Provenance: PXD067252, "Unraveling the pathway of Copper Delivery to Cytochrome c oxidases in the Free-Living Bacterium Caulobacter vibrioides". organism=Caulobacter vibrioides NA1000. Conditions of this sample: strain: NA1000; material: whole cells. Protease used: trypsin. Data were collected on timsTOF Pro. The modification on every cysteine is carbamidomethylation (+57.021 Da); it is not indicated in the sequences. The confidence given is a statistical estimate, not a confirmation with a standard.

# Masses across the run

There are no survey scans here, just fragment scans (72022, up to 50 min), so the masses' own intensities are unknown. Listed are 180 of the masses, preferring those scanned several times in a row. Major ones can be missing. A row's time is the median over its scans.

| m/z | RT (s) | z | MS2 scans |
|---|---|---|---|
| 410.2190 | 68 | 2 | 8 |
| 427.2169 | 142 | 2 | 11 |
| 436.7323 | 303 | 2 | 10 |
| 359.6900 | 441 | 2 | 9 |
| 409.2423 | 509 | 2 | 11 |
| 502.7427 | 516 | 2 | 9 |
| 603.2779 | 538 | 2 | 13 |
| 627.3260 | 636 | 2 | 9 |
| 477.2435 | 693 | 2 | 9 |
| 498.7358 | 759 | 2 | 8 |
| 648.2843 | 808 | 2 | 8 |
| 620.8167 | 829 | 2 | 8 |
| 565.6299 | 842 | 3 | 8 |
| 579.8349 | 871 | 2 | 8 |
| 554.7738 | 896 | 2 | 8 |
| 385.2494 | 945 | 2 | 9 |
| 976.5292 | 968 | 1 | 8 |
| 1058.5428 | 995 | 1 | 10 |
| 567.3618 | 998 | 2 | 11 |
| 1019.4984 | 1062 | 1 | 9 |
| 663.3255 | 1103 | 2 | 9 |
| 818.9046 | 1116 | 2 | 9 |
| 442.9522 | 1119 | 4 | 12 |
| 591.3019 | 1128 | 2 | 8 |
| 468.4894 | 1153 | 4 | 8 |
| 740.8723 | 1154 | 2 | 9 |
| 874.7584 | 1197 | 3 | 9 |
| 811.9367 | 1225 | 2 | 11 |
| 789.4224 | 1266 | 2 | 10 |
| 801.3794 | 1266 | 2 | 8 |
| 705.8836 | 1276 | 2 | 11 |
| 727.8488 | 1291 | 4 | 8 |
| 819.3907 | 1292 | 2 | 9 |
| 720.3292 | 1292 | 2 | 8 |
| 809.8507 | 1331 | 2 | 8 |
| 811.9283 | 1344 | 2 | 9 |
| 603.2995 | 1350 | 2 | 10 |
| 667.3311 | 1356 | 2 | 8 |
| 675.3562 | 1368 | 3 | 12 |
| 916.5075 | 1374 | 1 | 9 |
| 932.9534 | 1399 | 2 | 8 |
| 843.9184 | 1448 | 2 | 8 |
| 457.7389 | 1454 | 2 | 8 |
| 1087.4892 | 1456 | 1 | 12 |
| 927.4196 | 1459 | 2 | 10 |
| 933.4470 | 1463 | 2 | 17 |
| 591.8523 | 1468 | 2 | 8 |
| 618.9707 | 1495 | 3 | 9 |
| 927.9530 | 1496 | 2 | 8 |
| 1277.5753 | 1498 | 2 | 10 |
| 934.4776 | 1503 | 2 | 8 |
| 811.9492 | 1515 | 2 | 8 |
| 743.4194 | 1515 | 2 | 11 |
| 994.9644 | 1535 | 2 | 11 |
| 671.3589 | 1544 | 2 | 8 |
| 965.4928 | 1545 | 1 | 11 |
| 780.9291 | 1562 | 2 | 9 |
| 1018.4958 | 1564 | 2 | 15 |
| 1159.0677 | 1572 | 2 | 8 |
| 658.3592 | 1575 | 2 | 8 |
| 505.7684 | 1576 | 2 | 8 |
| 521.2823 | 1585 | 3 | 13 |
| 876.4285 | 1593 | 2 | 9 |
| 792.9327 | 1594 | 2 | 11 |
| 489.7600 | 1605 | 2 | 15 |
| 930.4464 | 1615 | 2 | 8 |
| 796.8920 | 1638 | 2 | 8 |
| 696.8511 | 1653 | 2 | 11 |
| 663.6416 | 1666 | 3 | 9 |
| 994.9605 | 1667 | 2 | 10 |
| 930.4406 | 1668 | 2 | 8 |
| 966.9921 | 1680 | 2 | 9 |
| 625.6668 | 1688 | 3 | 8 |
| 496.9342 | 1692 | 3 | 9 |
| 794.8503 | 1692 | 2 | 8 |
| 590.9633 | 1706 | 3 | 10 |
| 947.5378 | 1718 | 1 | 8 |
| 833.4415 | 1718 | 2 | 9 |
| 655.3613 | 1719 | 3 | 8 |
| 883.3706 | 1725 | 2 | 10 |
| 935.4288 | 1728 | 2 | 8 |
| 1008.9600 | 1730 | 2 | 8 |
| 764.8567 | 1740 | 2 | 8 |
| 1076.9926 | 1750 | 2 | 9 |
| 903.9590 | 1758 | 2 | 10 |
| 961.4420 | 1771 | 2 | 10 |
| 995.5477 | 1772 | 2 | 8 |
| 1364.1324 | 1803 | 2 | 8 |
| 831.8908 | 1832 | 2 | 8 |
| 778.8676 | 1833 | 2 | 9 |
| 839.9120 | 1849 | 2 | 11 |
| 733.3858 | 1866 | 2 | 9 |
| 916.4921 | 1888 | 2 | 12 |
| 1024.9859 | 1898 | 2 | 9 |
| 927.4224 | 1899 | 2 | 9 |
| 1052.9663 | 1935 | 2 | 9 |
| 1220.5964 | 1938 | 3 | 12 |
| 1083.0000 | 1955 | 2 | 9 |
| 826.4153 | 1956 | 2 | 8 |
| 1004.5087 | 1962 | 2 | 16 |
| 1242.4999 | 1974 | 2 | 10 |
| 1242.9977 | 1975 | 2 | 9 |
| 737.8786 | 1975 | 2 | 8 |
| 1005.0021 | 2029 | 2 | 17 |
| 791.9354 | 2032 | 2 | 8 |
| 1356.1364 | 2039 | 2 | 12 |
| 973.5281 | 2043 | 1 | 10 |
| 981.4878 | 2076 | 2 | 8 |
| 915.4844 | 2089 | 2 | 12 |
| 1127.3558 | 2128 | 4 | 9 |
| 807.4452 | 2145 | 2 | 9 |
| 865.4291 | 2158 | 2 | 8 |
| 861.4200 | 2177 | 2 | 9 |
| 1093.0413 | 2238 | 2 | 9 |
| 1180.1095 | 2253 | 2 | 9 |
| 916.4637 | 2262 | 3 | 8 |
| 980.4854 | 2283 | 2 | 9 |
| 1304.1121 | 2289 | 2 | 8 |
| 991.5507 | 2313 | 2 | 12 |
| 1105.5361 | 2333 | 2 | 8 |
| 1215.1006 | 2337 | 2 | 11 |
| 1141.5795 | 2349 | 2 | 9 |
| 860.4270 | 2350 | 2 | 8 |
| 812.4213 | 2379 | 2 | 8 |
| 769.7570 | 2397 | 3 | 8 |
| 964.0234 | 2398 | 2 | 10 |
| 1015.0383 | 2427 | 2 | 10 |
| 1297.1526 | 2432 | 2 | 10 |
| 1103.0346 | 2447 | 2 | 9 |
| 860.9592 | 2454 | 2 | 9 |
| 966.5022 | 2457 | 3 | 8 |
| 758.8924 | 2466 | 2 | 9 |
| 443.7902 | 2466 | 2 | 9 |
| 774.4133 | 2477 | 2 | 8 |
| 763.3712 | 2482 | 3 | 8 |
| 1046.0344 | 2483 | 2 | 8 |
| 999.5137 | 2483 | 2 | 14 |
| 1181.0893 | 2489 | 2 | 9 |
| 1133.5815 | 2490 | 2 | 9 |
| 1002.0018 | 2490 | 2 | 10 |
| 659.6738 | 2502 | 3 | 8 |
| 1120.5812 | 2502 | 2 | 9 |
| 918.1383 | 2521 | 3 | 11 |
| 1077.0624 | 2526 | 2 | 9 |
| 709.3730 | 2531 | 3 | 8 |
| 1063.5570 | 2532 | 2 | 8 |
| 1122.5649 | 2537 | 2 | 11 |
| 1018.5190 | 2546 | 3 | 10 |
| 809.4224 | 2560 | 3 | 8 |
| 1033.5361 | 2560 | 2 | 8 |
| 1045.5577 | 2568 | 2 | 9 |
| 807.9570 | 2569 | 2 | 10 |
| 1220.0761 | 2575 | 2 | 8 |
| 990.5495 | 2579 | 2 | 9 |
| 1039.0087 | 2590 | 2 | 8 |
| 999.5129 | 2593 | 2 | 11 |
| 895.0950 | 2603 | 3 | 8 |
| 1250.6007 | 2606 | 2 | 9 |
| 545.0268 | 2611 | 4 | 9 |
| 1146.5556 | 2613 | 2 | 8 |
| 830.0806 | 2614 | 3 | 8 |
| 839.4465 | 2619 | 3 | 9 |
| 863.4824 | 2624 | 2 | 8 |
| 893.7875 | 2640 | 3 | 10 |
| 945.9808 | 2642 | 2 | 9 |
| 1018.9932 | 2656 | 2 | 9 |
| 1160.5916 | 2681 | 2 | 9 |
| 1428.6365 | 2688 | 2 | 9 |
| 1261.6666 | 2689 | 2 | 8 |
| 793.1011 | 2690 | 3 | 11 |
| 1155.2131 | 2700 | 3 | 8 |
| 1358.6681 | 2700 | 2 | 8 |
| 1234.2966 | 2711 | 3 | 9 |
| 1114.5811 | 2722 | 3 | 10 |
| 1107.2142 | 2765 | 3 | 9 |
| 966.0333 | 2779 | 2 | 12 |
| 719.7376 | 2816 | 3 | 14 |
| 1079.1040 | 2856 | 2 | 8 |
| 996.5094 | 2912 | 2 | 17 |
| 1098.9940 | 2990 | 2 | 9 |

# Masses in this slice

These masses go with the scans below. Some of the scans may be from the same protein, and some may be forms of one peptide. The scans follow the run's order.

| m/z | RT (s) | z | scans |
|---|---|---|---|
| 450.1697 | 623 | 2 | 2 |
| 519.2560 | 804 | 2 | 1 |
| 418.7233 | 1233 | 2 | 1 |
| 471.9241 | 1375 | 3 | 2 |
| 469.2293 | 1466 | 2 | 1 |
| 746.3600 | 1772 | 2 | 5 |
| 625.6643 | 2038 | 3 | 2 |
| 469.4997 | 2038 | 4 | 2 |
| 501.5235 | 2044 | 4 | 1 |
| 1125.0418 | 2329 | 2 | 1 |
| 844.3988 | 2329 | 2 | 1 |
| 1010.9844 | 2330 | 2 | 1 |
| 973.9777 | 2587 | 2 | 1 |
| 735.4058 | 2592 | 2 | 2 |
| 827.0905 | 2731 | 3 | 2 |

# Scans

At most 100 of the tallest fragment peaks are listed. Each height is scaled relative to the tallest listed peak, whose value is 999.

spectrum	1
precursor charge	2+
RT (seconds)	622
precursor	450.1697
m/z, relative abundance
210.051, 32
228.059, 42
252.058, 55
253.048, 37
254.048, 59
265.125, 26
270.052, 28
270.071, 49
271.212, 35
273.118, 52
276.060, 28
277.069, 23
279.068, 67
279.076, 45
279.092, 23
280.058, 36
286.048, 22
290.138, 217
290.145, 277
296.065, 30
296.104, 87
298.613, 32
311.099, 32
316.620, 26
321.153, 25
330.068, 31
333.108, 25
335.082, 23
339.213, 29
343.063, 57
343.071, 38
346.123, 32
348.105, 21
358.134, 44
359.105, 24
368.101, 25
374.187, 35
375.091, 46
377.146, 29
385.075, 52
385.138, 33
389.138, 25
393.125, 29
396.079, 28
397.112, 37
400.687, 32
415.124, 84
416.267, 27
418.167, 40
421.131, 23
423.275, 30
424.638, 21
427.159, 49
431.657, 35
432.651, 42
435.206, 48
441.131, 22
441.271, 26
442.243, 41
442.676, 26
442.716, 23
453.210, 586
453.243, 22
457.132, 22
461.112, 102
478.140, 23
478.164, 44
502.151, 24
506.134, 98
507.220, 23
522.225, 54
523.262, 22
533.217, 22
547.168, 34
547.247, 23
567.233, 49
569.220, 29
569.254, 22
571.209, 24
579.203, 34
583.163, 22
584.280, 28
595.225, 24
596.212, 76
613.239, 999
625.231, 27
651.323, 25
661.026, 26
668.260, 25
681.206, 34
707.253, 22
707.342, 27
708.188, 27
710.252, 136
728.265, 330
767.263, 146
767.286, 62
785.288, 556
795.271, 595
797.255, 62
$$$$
Fragment assignments:
- 290.145: y2
- 453.210: y3
- 613.239: y4
- 728.265: y5
- 785.288: y6
- 273.118: y2-NH3
- 595.225: y4-H2O
- 596.212: y4-NH3
- 298.613: y4-NH3++
- 710.252: y5-H2O
- 270.071: b3-NH3
- 708.188: b6-NH3
Likeliest peptide: NGDCYDR
Match confidence: 0.99

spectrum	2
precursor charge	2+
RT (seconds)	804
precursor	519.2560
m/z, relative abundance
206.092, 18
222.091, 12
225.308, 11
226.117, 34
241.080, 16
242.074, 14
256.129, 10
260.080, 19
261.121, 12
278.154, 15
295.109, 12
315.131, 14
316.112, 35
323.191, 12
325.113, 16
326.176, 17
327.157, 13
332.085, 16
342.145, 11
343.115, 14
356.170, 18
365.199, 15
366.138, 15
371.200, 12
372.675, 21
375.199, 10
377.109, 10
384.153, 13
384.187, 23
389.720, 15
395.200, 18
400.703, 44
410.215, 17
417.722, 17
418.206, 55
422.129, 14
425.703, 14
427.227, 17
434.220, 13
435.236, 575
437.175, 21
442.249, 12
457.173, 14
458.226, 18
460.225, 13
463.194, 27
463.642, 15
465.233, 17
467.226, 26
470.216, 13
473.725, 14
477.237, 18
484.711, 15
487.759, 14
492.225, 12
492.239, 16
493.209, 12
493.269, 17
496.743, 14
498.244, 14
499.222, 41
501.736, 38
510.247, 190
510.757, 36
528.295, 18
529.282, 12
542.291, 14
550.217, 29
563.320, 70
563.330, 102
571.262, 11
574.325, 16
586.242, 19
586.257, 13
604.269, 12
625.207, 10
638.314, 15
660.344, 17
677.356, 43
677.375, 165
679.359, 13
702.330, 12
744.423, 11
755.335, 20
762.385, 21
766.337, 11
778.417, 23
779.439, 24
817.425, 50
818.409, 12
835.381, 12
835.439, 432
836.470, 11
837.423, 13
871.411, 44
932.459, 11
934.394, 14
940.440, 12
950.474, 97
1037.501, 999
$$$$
Fragment assignments:
- 435.236: y3
- 563.330: y4
- 677.375: y5
- 778.417: y6
- 389.720: y6++
- 835.439: y7
- 950.474: y8
- 418.206: y3-NH3
- 660.344: y5-NH3
- 817.425: y7-H2O
- 818.409: y7-NH3
- 932.459: y8-H2O
- 467.226: y8-NH3++
- 242.074: b3-H2O
- 457.173: b5-H2O
- 586.242: b6-NH3
- 510.247: precursor-H2O++
- 1037.501: precursor
Likeliest peptide: SDGTNKPYR
Match confidence: 0.99

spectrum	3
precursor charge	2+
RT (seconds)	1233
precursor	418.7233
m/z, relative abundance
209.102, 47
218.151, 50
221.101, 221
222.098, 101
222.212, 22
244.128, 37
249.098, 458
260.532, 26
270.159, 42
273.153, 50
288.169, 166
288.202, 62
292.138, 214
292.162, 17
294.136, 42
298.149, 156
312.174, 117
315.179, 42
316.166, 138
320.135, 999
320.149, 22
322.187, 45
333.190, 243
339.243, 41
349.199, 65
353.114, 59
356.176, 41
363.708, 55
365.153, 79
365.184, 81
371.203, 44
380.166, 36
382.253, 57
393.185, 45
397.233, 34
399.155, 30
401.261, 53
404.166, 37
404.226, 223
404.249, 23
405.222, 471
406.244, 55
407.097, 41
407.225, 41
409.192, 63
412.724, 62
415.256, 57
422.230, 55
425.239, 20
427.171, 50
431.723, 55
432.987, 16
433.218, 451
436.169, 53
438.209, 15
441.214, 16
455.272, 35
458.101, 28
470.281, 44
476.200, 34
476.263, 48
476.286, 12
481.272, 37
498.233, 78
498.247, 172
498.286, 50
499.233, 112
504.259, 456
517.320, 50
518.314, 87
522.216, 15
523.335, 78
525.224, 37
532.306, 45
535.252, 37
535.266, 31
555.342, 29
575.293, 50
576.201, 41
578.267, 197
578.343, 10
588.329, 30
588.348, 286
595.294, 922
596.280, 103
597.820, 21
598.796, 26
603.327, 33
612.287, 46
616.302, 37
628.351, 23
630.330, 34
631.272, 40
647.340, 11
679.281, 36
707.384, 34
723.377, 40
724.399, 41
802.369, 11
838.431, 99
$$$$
Fragment assignments: none made
Likeliest peptide: no confident match

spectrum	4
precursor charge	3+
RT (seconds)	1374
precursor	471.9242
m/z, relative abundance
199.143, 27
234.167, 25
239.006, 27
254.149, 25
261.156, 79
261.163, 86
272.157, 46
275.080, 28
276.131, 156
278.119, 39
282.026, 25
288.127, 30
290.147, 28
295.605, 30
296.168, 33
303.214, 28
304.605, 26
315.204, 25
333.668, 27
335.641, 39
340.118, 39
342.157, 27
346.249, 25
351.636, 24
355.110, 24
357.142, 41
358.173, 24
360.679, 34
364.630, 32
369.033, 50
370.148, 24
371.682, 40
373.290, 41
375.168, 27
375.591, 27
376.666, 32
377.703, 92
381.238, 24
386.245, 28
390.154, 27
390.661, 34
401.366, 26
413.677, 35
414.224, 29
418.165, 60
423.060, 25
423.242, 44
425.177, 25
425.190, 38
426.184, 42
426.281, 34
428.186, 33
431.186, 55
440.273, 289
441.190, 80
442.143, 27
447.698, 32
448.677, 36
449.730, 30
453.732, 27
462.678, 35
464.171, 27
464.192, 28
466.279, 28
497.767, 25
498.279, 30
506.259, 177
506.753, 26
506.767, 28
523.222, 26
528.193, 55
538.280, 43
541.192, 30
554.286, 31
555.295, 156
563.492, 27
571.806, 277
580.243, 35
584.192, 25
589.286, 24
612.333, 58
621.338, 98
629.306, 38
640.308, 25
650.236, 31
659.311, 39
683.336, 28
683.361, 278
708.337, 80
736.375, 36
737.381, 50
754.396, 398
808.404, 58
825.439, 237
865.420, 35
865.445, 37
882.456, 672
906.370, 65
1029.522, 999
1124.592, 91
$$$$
Fragment assignments:
- 303.214: y2
- 440.273: y3
- 555.295: y4
- 683.361: y5
- 754.396: y6
- 377.703: y6++
- 825.439: y7
- 882.456: y8
- 1029.522: y9
- 571.806: y10++
- 621.338: y11++
- 272.157: b3
- 423.242: y3-NH3
- 538.280: y4-NH3
- 333.668: y5-NH3++
- 736.375: y6-H2O
- 737.381: y6-NH3
- 808.404: y7-NH3
- 865.420: y8-NH3
- 506.259: y9-H2O++
- 506.753: y9-NH3++
- 1124.592: y10-H2O
- 612.333: y11-H2O++
- 254.149: b3-H2O
Likeliest peptide: TAVLFGAAQDHKR
Match confidence: 0.99

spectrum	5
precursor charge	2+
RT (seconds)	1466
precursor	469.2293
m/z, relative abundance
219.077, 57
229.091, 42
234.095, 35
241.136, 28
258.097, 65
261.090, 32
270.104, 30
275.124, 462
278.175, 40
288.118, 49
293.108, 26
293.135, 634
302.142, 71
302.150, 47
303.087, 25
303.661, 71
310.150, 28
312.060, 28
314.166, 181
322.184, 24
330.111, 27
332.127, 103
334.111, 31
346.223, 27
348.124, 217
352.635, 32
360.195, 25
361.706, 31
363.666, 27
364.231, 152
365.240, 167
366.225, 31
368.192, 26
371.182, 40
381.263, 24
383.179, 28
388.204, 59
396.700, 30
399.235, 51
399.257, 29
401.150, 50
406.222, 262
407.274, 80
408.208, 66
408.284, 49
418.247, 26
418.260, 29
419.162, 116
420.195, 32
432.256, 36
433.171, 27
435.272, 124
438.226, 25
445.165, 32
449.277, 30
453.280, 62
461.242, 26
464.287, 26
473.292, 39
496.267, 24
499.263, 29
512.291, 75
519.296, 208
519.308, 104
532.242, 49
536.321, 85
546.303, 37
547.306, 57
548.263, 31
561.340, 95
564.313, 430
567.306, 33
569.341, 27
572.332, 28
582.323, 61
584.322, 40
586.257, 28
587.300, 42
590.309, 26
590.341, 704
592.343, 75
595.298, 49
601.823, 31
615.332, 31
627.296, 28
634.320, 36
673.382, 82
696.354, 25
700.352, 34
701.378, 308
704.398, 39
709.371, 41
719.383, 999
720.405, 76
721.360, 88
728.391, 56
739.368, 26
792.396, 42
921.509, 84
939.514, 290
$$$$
Fragment assignments:
- 293.135: y2
- 406.222: y3
- 519.308: y4
- 590.341: y5
- 719.383: y6
- 360.195: y6++
- 219.077: b2
- 348.124: b3
- 419.162: b4
- 532.242: b5
- 275.124: y2-H2O
- 701.378: y6-H2O
- 330.111: b3-H2O
- 401.150: b4-H2O
- 332.127: internal MEA
- 364.231: internal LIH
- 435.272: internal ALIH
Likeliest peptide: SMEALIHH
Match confidence: 0.98

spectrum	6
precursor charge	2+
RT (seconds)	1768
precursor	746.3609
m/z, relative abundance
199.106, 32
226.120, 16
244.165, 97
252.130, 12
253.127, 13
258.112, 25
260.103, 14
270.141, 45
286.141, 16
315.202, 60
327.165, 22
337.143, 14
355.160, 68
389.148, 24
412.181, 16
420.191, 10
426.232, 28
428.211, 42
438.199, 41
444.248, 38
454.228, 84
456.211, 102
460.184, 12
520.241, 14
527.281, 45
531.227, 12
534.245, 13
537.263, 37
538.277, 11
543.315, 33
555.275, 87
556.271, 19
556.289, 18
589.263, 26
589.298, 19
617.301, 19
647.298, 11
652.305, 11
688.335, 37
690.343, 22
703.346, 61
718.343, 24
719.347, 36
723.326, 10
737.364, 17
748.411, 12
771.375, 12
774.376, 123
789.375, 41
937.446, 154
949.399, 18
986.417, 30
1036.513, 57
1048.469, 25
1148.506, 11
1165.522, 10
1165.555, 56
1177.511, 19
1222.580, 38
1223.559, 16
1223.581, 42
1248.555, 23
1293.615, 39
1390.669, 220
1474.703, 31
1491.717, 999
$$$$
Fragment assignments:
- 244.165: y2
- 315.202: y3
- 444.248: y4
- 543.315: y5
- 703.346: y6
- 774.376: y7
- 937.446: y8
- 1036.513: y9
- 1165.555: y10
- 1222.580: y11
- 1293.615: y12
- 647.298: y12++
- 1390.669: y13
- 199.106: b2
- 270.141: b3
- 327.165: b4
- 456.211: b5
- 555.275: b6
- 718.343: b7
- 789.375: b8
- 949.399: b9
- 1048.469: b10
- 1177.511: b11
- 1248.555: b12
- 426.232: y4-H2O
- 252.130: b3-H2O
- 438.199: b5-H2O
- 537.263: b6-H2O
- 771.375: b8-H2O
- 428.211: a5
- 527.281: a6
- 690.343: a7
- 737.364: precursor-H2O++
- 1491.717: precursor
- 226.120: internal PAG
- 286.141: internal GEV
- 355.160: internal PAGE
- 389.148: internal CVE
- 454.228: internal PAGEV
- 460.184: internal ACVE
- 1223.581: y11 isotope
Likeliest peptide: TPAGEVYACVEAPK
Match confidence: 0.99

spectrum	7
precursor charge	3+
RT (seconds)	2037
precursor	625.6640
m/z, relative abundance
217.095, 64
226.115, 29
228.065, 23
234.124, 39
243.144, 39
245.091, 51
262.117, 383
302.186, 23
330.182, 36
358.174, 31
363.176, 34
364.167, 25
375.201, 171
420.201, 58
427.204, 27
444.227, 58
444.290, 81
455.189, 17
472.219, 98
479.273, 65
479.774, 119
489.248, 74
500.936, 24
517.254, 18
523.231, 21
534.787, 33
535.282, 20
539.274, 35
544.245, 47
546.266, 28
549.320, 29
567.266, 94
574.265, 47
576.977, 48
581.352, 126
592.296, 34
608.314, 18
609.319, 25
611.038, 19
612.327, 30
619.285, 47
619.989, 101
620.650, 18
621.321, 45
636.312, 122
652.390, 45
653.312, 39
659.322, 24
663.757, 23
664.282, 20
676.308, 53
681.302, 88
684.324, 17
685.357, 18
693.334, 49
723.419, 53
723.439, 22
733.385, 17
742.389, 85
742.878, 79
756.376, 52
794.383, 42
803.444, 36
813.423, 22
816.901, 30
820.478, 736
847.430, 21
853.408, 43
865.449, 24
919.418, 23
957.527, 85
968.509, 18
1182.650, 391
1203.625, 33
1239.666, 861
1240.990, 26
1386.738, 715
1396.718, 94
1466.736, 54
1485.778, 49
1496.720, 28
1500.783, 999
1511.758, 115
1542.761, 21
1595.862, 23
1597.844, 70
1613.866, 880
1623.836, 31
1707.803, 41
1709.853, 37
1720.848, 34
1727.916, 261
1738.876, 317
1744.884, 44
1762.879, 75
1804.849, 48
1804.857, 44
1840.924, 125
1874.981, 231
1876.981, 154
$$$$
Fragment assignments:
- 444.290: y4
- 581.352: y5
- 652.390: y6
- 723.419: y7
- 820.478: y8
- 957.527: y9
- 479.273: y9++
- 1182.650: y11
- 1239.666: y12
- 1386.738: y13
- 1500.783: y14
- 1613.866: y15
- 1727.916: y16
- 262.117: b2
- 375.201: b3
- 489.248: b4
- 636.312: b5
- 693.334: b6
- 794.383: b15++
- 803.444: y8-NH3
- 534.787: y10-NH3++
- 685.357: y13-NH3++
- 742.389: y14-NH3++
- 245.091: b2-NH3
- 358.174: b3-NH3
- 472.219: b4-NH3
- 619.285: b5-NH3
- 676.308: b6-NH3
- 234.124: a2
- 608.314: a5
- 619.989: precursor-NH3+++
- 1874.981: precursor
- 363.176: internal PQH
- 420.201: internal GPQH
Likeliest peptide: FNINFGPQHPAAHGVLR
Match confidence: 0.99

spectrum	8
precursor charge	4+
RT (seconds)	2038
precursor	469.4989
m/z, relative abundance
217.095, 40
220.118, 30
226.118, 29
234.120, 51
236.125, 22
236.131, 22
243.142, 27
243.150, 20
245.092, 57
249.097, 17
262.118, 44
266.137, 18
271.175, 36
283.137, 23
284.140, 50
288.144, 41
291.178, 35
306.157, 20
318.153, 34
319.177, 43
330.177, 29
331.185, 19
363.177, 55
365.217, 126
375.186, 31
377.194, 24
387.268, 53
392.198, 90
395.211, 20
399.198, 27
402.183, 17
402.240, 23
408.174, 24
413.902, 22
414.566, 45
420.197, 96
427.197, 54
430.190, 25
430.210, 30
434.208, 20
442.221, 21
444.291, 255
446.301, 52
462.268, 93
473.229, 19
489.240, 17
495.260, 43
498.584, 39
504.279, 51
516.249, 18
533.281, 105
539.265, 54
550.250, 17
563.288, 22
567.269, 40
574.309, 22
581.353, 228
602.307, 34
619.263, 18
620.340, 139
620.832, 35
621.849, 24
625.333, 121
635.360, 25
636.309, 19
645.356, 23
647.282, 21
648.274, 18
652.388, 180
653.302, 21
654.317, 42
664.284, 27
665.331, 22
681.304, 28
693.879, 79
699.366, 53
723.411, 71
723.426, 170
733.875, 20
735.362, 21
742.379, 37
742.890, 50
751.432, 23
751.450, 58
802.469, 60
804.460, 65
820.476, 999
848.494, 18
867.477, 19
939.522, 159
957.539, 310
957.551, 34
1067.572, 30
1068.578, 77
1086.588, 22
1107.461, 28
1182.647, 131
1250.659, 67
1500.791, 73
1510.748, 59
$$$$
Same neutral mass as scan 7, in a different charge state and at about the same time. The peaks in common include scan 7's y4, y5, y6, y7, y8, y9, y11 and y14.
Fragment assignments:
- 387.268: y3
- 444.291: y4
- 581.353: y5
- 291.178: y5++
- 652.388: y6
- 723.426: y7
- 820.476: y8
- 957.539: y9
- 1182.647: y11
- 620.340: y12++
- 413.902: y12+++
- 693.879: y13++
- 1500.791: y14
- 262.118: b2
- 489.240: b4
- 636.309: b5
- 271.175: y2-NH3
- 635.360: y6-NH3
- 1068.578: y10-NH3
- 742.379: y14-NH3++
- 245.092: b2-NH3
- 234.120: a2
- 226.118: internal PQ
- 283.137: internal GPQ
- 306.157: internal HPA
- 363.177: internal PQH
- 377.194: internal HPAA
- 420.197: internal GPQH
- 430.210: internal FGPQ
- 533.281: internal PAAHGV
- 602.307: internal PQHPAA
Likeliest peptide: FNINFGPQHPAAHGVLR
Match confidence: 0.99

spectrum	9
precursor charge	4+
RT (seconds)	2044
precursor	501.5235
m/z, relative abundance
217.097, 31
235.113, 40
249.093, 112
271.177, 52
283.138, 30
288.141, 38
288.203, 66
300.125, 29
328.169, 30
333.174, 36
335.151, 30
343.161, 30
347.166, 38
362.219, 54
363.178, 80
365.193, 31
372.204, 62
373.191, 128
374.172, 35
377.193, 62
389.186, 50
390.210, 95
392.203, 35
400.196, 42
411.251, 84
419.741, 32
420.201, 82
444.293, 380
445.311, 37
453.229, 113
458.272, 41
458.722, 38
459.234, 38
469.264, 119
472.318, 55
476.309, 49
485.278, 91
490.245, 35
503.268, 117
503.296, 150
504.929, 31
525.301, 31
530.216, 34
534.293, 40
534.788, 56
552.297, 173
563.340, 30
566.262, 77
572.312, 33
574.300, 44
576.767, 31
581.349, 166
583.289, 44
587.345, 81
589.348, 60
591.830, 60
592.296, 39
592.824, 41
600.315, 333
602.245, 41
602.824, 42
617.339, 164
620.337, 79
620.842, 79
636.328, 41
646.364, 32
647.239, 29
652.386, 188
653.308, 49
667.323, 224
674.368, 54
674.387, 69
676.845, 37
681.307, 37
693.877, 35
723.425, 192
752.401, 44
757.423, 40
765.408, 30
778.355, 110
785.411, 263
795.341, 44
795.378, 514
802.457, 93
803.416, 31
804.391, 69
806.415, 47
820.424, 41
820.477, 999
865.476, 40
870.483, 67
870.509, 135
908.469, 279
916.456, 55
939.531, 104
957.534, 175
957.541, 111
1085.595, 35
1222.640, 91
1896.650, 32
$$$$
Compared with scan 7, the neutral mass is about 128.09 Da heavier. The peaks in common include scan 7's y4, y5, y6, y7, y8 and y9. Shifted by that mass: that scan's b2 to 390.210 (b3 here), b3 to 503.296 (b4 here), b4 to 617.339 (b5 here).
Fragment assignments:
- 288.203: y2
- 444.293: y4
- 581.349: y5
- 652.386: y6
- 723.425: y7
- 362.219: y7++
- 820.477: y8
- 957.534: y9
- 1085.595: y10
- 591.830: y11++
- 620.337: y12++
- 693.877: y13++
- 390.210: b3
- 503.296: b4
- 617.339: b5
- 592.296: b10++
- 271.177: y2-NH3
- 534.788: y10-NH3++
- 1222.640: y12-NH3
- 372.204: b3-H2O
- 373.191: b3-NH3
- 600.315: b5-NH3
- 803.416: b7-H2O
- 589.348: a5
- 283.138: internal GPQ
- 363.178: internal PQH
- 365.193: internal AHGV
- 377.193: internal HPAA
- 420.201: internal GPQH
- 620.842: y12++ isotope
Likeliest peptide: KFNINFGPQHPAAHGVLR
Match confidence: 0.99

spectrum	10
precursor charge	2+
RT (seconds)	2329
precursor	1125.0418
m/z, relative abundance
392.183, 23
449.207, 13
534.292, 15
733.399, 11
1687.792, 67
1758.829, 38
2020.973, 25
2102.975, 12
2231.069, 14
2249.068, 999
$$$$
Fragment assignments:
- 733.399: y6
- 1687.792: y14
- 1758.829: y15
- 2020.973: y17
- 392.183: b3
- 2102.975: b18
- 2249.068: precursor
Likeliest peptide: LDYVAPMNQEHAFCLAIEK
Match confidence: 0.90

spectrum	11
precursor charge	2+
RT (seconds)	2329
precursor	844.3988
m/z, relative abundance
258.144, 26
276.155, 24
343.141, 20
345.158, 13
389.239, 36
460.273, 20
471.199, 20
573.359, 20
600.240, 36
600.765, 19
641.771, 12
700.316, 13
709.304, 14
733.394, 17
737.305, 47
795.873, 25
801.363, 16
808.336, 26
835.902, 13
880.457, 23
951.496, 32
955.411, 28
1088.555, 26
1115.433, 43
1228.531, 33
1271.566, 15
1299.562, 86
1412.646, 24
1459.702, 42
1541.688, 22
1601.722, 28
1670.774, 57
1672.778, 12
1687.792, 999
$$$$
Compared with scan 10, the neutral mass is about 561.29 Da lighter. Shared peaks include that scan's y6. Moved by the same mass: that scan's b18 to 1541.688 (b13 here), y17 to 1459.702 (y12 here).
Fragment assignments:
- 276.155: y2
- 389.239: y3
- 460.273: y4
- 573.359: y5
- 733.394: y6
- 880.457: y7
- 951.496: y8
- 1088.555: y9
- 1459.702: y12
- 795.873: y13++
- 343.141: b3
- 471.199: b4
- 600.240: b5
- 737.305: b6
- 808.336: b7
- 955.411: b8
- 1115.433: b9
- 1228.531: b10
- 1299.562: b11
- 1412.646: b12
- 1541.688: b13
- 258.144: y2-H2O
- 641.771: b11-NH3++
- 709.304: a6
- 1271.566: a11
- 1687.792: precursor
- 345.158: internal CLA
Likeliest peptide: PMNQEHAFCLAIEK
Match confidence: 0.99

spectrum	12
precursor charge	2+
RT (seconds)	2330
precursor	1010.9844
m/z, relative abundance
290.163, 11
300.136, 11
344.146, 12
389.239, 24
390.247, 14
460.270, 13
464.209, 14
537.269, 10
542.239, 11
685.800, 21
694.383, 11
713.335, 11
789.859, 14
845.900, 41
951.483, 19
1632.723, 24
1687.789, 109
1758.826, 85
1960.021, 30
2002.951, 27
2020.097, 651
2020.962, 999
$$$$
Against scan 11, this peptide measures about 333.17 Da heavier. Recurring here: that scan's y3 and y4. Moved by the same mass: that scan's b11 to 1632.723 (b14 here).
Fragment assignments:
- 389.239: y3
- 460.270: y4
- 1687.789: y14
- 1758.826: y15
- 1632.723: b14
- 2020.962: precursor
Likeliest peptide: YVAPMNQEHAFCLAIEK
Match confidence: 0.90

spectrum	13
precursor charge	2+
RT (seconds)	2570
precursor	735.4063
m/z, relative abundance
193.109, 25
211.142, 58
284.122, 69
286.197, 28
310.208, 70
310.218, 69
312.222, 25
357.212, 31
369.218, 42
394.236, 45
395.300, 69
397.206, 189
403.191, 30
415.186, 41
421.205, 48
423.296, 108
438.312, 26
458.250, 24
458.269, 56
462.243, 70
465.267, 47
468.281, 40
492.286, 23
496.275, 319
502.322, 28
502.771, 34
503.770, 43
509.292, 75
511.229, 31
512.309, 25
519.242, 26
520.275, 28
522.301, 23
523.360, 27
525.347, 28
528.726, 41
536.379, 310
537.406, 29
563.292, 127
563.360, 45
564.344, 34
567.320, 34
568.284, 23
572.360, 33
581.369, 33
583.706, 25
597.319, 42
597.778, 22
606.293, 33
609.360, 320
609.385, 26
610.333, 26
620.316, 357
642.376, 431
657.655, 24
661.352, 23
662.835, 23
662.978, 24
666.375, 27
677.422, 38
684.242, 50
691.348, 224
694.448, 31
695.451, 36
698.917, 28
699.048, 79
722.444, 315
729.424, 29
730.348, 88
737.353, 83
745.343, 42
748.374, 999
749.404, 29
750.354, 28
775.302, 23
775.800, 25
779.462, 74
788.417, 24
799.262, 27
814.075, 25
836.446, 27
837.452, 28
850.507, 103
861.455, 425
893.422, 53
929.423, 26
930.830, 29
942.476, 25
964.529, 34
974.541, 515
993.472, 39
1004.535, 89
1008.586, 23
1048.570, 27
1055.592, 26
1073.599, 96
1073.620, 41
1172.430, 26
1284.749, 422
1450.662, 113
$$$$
Fragment assignments:
- 462.243: y3
- 563.292: y4
- 620.316: y5
- 691.348: y6
- 748.374: y7
- 861.455: y8
- 974.541: y9
- 1073.620: y10
- 642.376: y12++
- 284.122: b3
- 397.206: b4
- 496.275: b5
- 609.360: b6
- 722.444: b7
- 779.462: b8
- 850.507: b9
- 1008.586: b11
- 1055.592: y10-H2O
- 468.281: a5
- 581.369: a6
- 694.448: a7
- 211.142: internal PL
- 423.296: internal PLVL
- 536.379: internal PLVLL
Likeliest peptide: GEPLVLLGAGTWTR
Match confidence: 0.99

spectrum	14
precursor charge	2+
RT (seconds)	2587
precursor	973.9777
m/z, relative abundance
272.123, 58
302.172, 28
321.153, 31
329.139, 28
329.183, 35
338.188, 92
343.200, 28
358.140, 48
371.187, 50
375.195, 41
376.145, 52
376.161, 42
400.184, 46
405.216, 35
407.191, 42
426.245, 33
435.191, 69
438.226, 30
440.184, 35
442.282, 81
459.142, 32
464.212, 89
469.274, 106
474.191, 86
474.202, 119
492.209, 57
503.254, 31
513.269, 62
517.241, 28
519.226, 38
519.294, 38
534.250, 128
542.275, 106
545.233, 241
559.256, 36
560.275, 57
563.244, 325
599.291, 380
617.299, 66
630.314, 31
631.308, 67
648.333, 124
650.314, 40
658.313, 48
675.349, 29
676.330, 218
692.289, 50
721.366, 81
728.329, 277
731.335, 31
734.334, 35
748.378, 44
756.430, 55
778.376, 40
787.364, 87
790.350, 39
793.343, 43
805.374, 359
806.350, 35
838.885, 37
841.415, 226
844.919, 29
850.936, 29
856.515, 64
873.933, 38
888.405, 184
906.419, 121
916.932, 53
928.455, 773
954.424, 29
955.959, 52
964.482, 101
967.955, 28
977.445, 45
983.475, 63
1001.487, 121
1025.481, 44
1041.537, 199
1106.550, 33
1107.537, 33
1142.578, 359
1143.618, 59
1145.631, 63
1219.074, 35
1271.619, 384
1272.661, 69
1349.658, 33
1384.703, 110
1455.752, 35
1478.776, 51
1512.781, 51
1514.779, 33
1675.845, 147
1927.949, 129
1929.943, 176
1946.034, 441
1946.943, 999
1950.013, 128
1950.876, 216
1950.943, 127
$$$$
Fragment assignments:
- 338.188: y2
- 542.275: y4
- 599.291: y5
- 728.329: y6
- 841.415: y7
- 928.455: y8
- 1041.537: y9
- 1142.578: y10
- 1271.619: y11
- 1384.703: y12
- 1455.752: y13
- 1512.781: y14
- 1675.845: y15
- 873.933: y16++
- 272.123: b3
- 435.191: b4
- 492.209: b5
- 563.244: b6
- 676.330: b7
- 805.374: b8
- 906.419: b9
- 1106.550: b11
- 321.153: y2-NH3
- 748.378: y14-NH3++
- 474.202: b5-H2O
- 545.233: b6-H2O
- 658.313: b7-H2O
- 787.364: b8-H2O
- 888.405: b9-H2O
- 1001.487: b10-H2O
- 407.191: a4
- 464.212: a5
- 648.333: a7
- 1946.943: precursor
- 302.172: internal TIS
- 405.216: internal YGAL
Likeliest peptide: EAAYGALETISLEGGFYR
Match confidence: 0.99

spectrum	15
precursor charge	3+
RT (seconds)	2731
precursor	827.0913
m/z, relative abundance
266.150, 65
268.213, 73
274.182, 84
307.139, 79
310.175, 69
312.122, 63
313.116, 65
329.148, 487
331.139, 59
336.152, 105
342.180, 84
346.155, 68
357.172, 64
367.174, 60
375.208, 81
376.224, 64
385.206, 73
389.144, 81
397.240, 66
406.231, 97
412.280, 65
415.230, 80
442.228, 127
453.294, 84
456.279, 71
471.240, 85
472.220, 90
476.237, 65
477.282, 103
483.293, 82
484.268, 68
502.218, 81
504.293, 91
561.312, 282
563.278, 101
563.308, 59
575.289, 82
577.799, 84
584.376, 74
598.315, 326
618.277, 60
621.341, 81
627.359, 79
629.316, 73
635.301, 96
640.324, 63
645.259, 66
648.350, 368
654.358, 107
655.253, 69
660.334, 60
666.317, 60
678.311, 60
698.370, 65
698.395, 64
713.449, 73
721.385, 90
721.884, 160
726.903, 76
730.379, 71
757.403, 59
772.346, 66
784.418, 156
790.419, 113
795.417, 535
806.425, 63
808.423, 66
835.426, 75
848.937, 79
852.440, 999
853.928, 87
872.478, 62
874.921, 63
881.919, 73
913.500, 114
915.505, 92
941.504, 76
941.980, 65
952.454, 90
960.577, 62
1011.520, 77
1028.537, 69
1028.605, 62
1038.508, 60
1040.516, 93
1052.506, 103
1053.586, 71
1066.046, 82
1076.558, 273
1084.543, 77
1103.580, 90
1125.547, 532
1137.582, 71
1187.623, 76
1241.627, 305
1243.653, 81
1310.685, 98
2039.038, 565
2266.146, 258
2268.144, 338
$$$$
Fragment assignments:
- 274.182: y2
- 504.293: y4
- 561.312: y5
- 648.350: y6
- 795.417: y7
- 852.440: y8
- 1038.508: y9
- 1125.547: y10
- 563.278: y10++
- 2266.146: y21
- 329.148: b3
- 442.228: b4
- 598.315: b6
- 784.418: b8
- 1241.627: b12
- 721.385: b14++
- 835.426: y8-NH3
- 312.122: b3-NH3
- 331.139: internal SWG
- 385.206: internal VDIG
Likeliest peptide: NVDIGVVSKEEAISWGFSGVMVR
Match confidence: 0.99

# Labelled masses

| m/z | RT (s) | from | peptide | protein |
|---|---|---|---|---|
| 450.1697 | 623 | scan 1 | NGDCYDR | nuoD |
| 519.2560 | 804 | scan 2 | SDGTNKPYR | nuoD |
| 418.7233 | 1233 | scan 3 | not assigned | - |
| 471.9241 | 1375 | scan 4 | TAVLFGAAQDHKR | purD |
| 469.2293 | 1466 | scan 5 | SMEALIHH | nuoD |
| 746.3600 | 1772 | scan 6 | TPAGEVYACVEAPK | nuoD |
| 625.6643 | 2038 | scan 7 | FNINFGPQHPAAHGVLR | nuoD |
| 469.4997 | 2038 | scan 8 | FNINFGPQHPAAHGVLR | nuoD |
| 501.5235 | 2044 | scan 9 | KFNINFGPQHPAAHGVLR | nuoD |
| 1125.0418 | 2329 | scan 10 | LDYVAPMNQEHAFCLAIEK | nuoD |
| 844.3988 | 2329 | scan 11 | PMNQEHAFCLAIEK | nuoD |
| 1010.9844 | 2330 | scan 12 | YVAPMNQEHAFCLAIEK | nuoD |
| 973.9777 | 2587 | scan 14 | EAAYGALETISLEGGFYR | purD |
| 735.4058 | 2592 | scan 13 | GEPLVLLGAGTWTR | LysR-family transcriptional regulator (A0A0H3C8P9) |
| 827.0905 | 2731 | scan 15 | NVDIGVVSKEEAISWGFSGVMVR | nuoD |

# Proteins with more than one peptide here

- Scans 1, 2, 5, 6, 7, 8, 9, 10, 11, 12 and 15: 10 peptides of NADH-quinone oxidoreductase subunit D (nuoD, Q9A6X4). These scans cover residues 12-29, 72-90, 205-227, 256-262, 309-316, 326-339 and 348-356 of its 398 residues.
- Scans 4 and 14: 2 peptides of Phosphoribosylamine--glycine ligase (purD, Q9ABD2). These scans cover residues 205-217 and 399-416 of its 427 residues.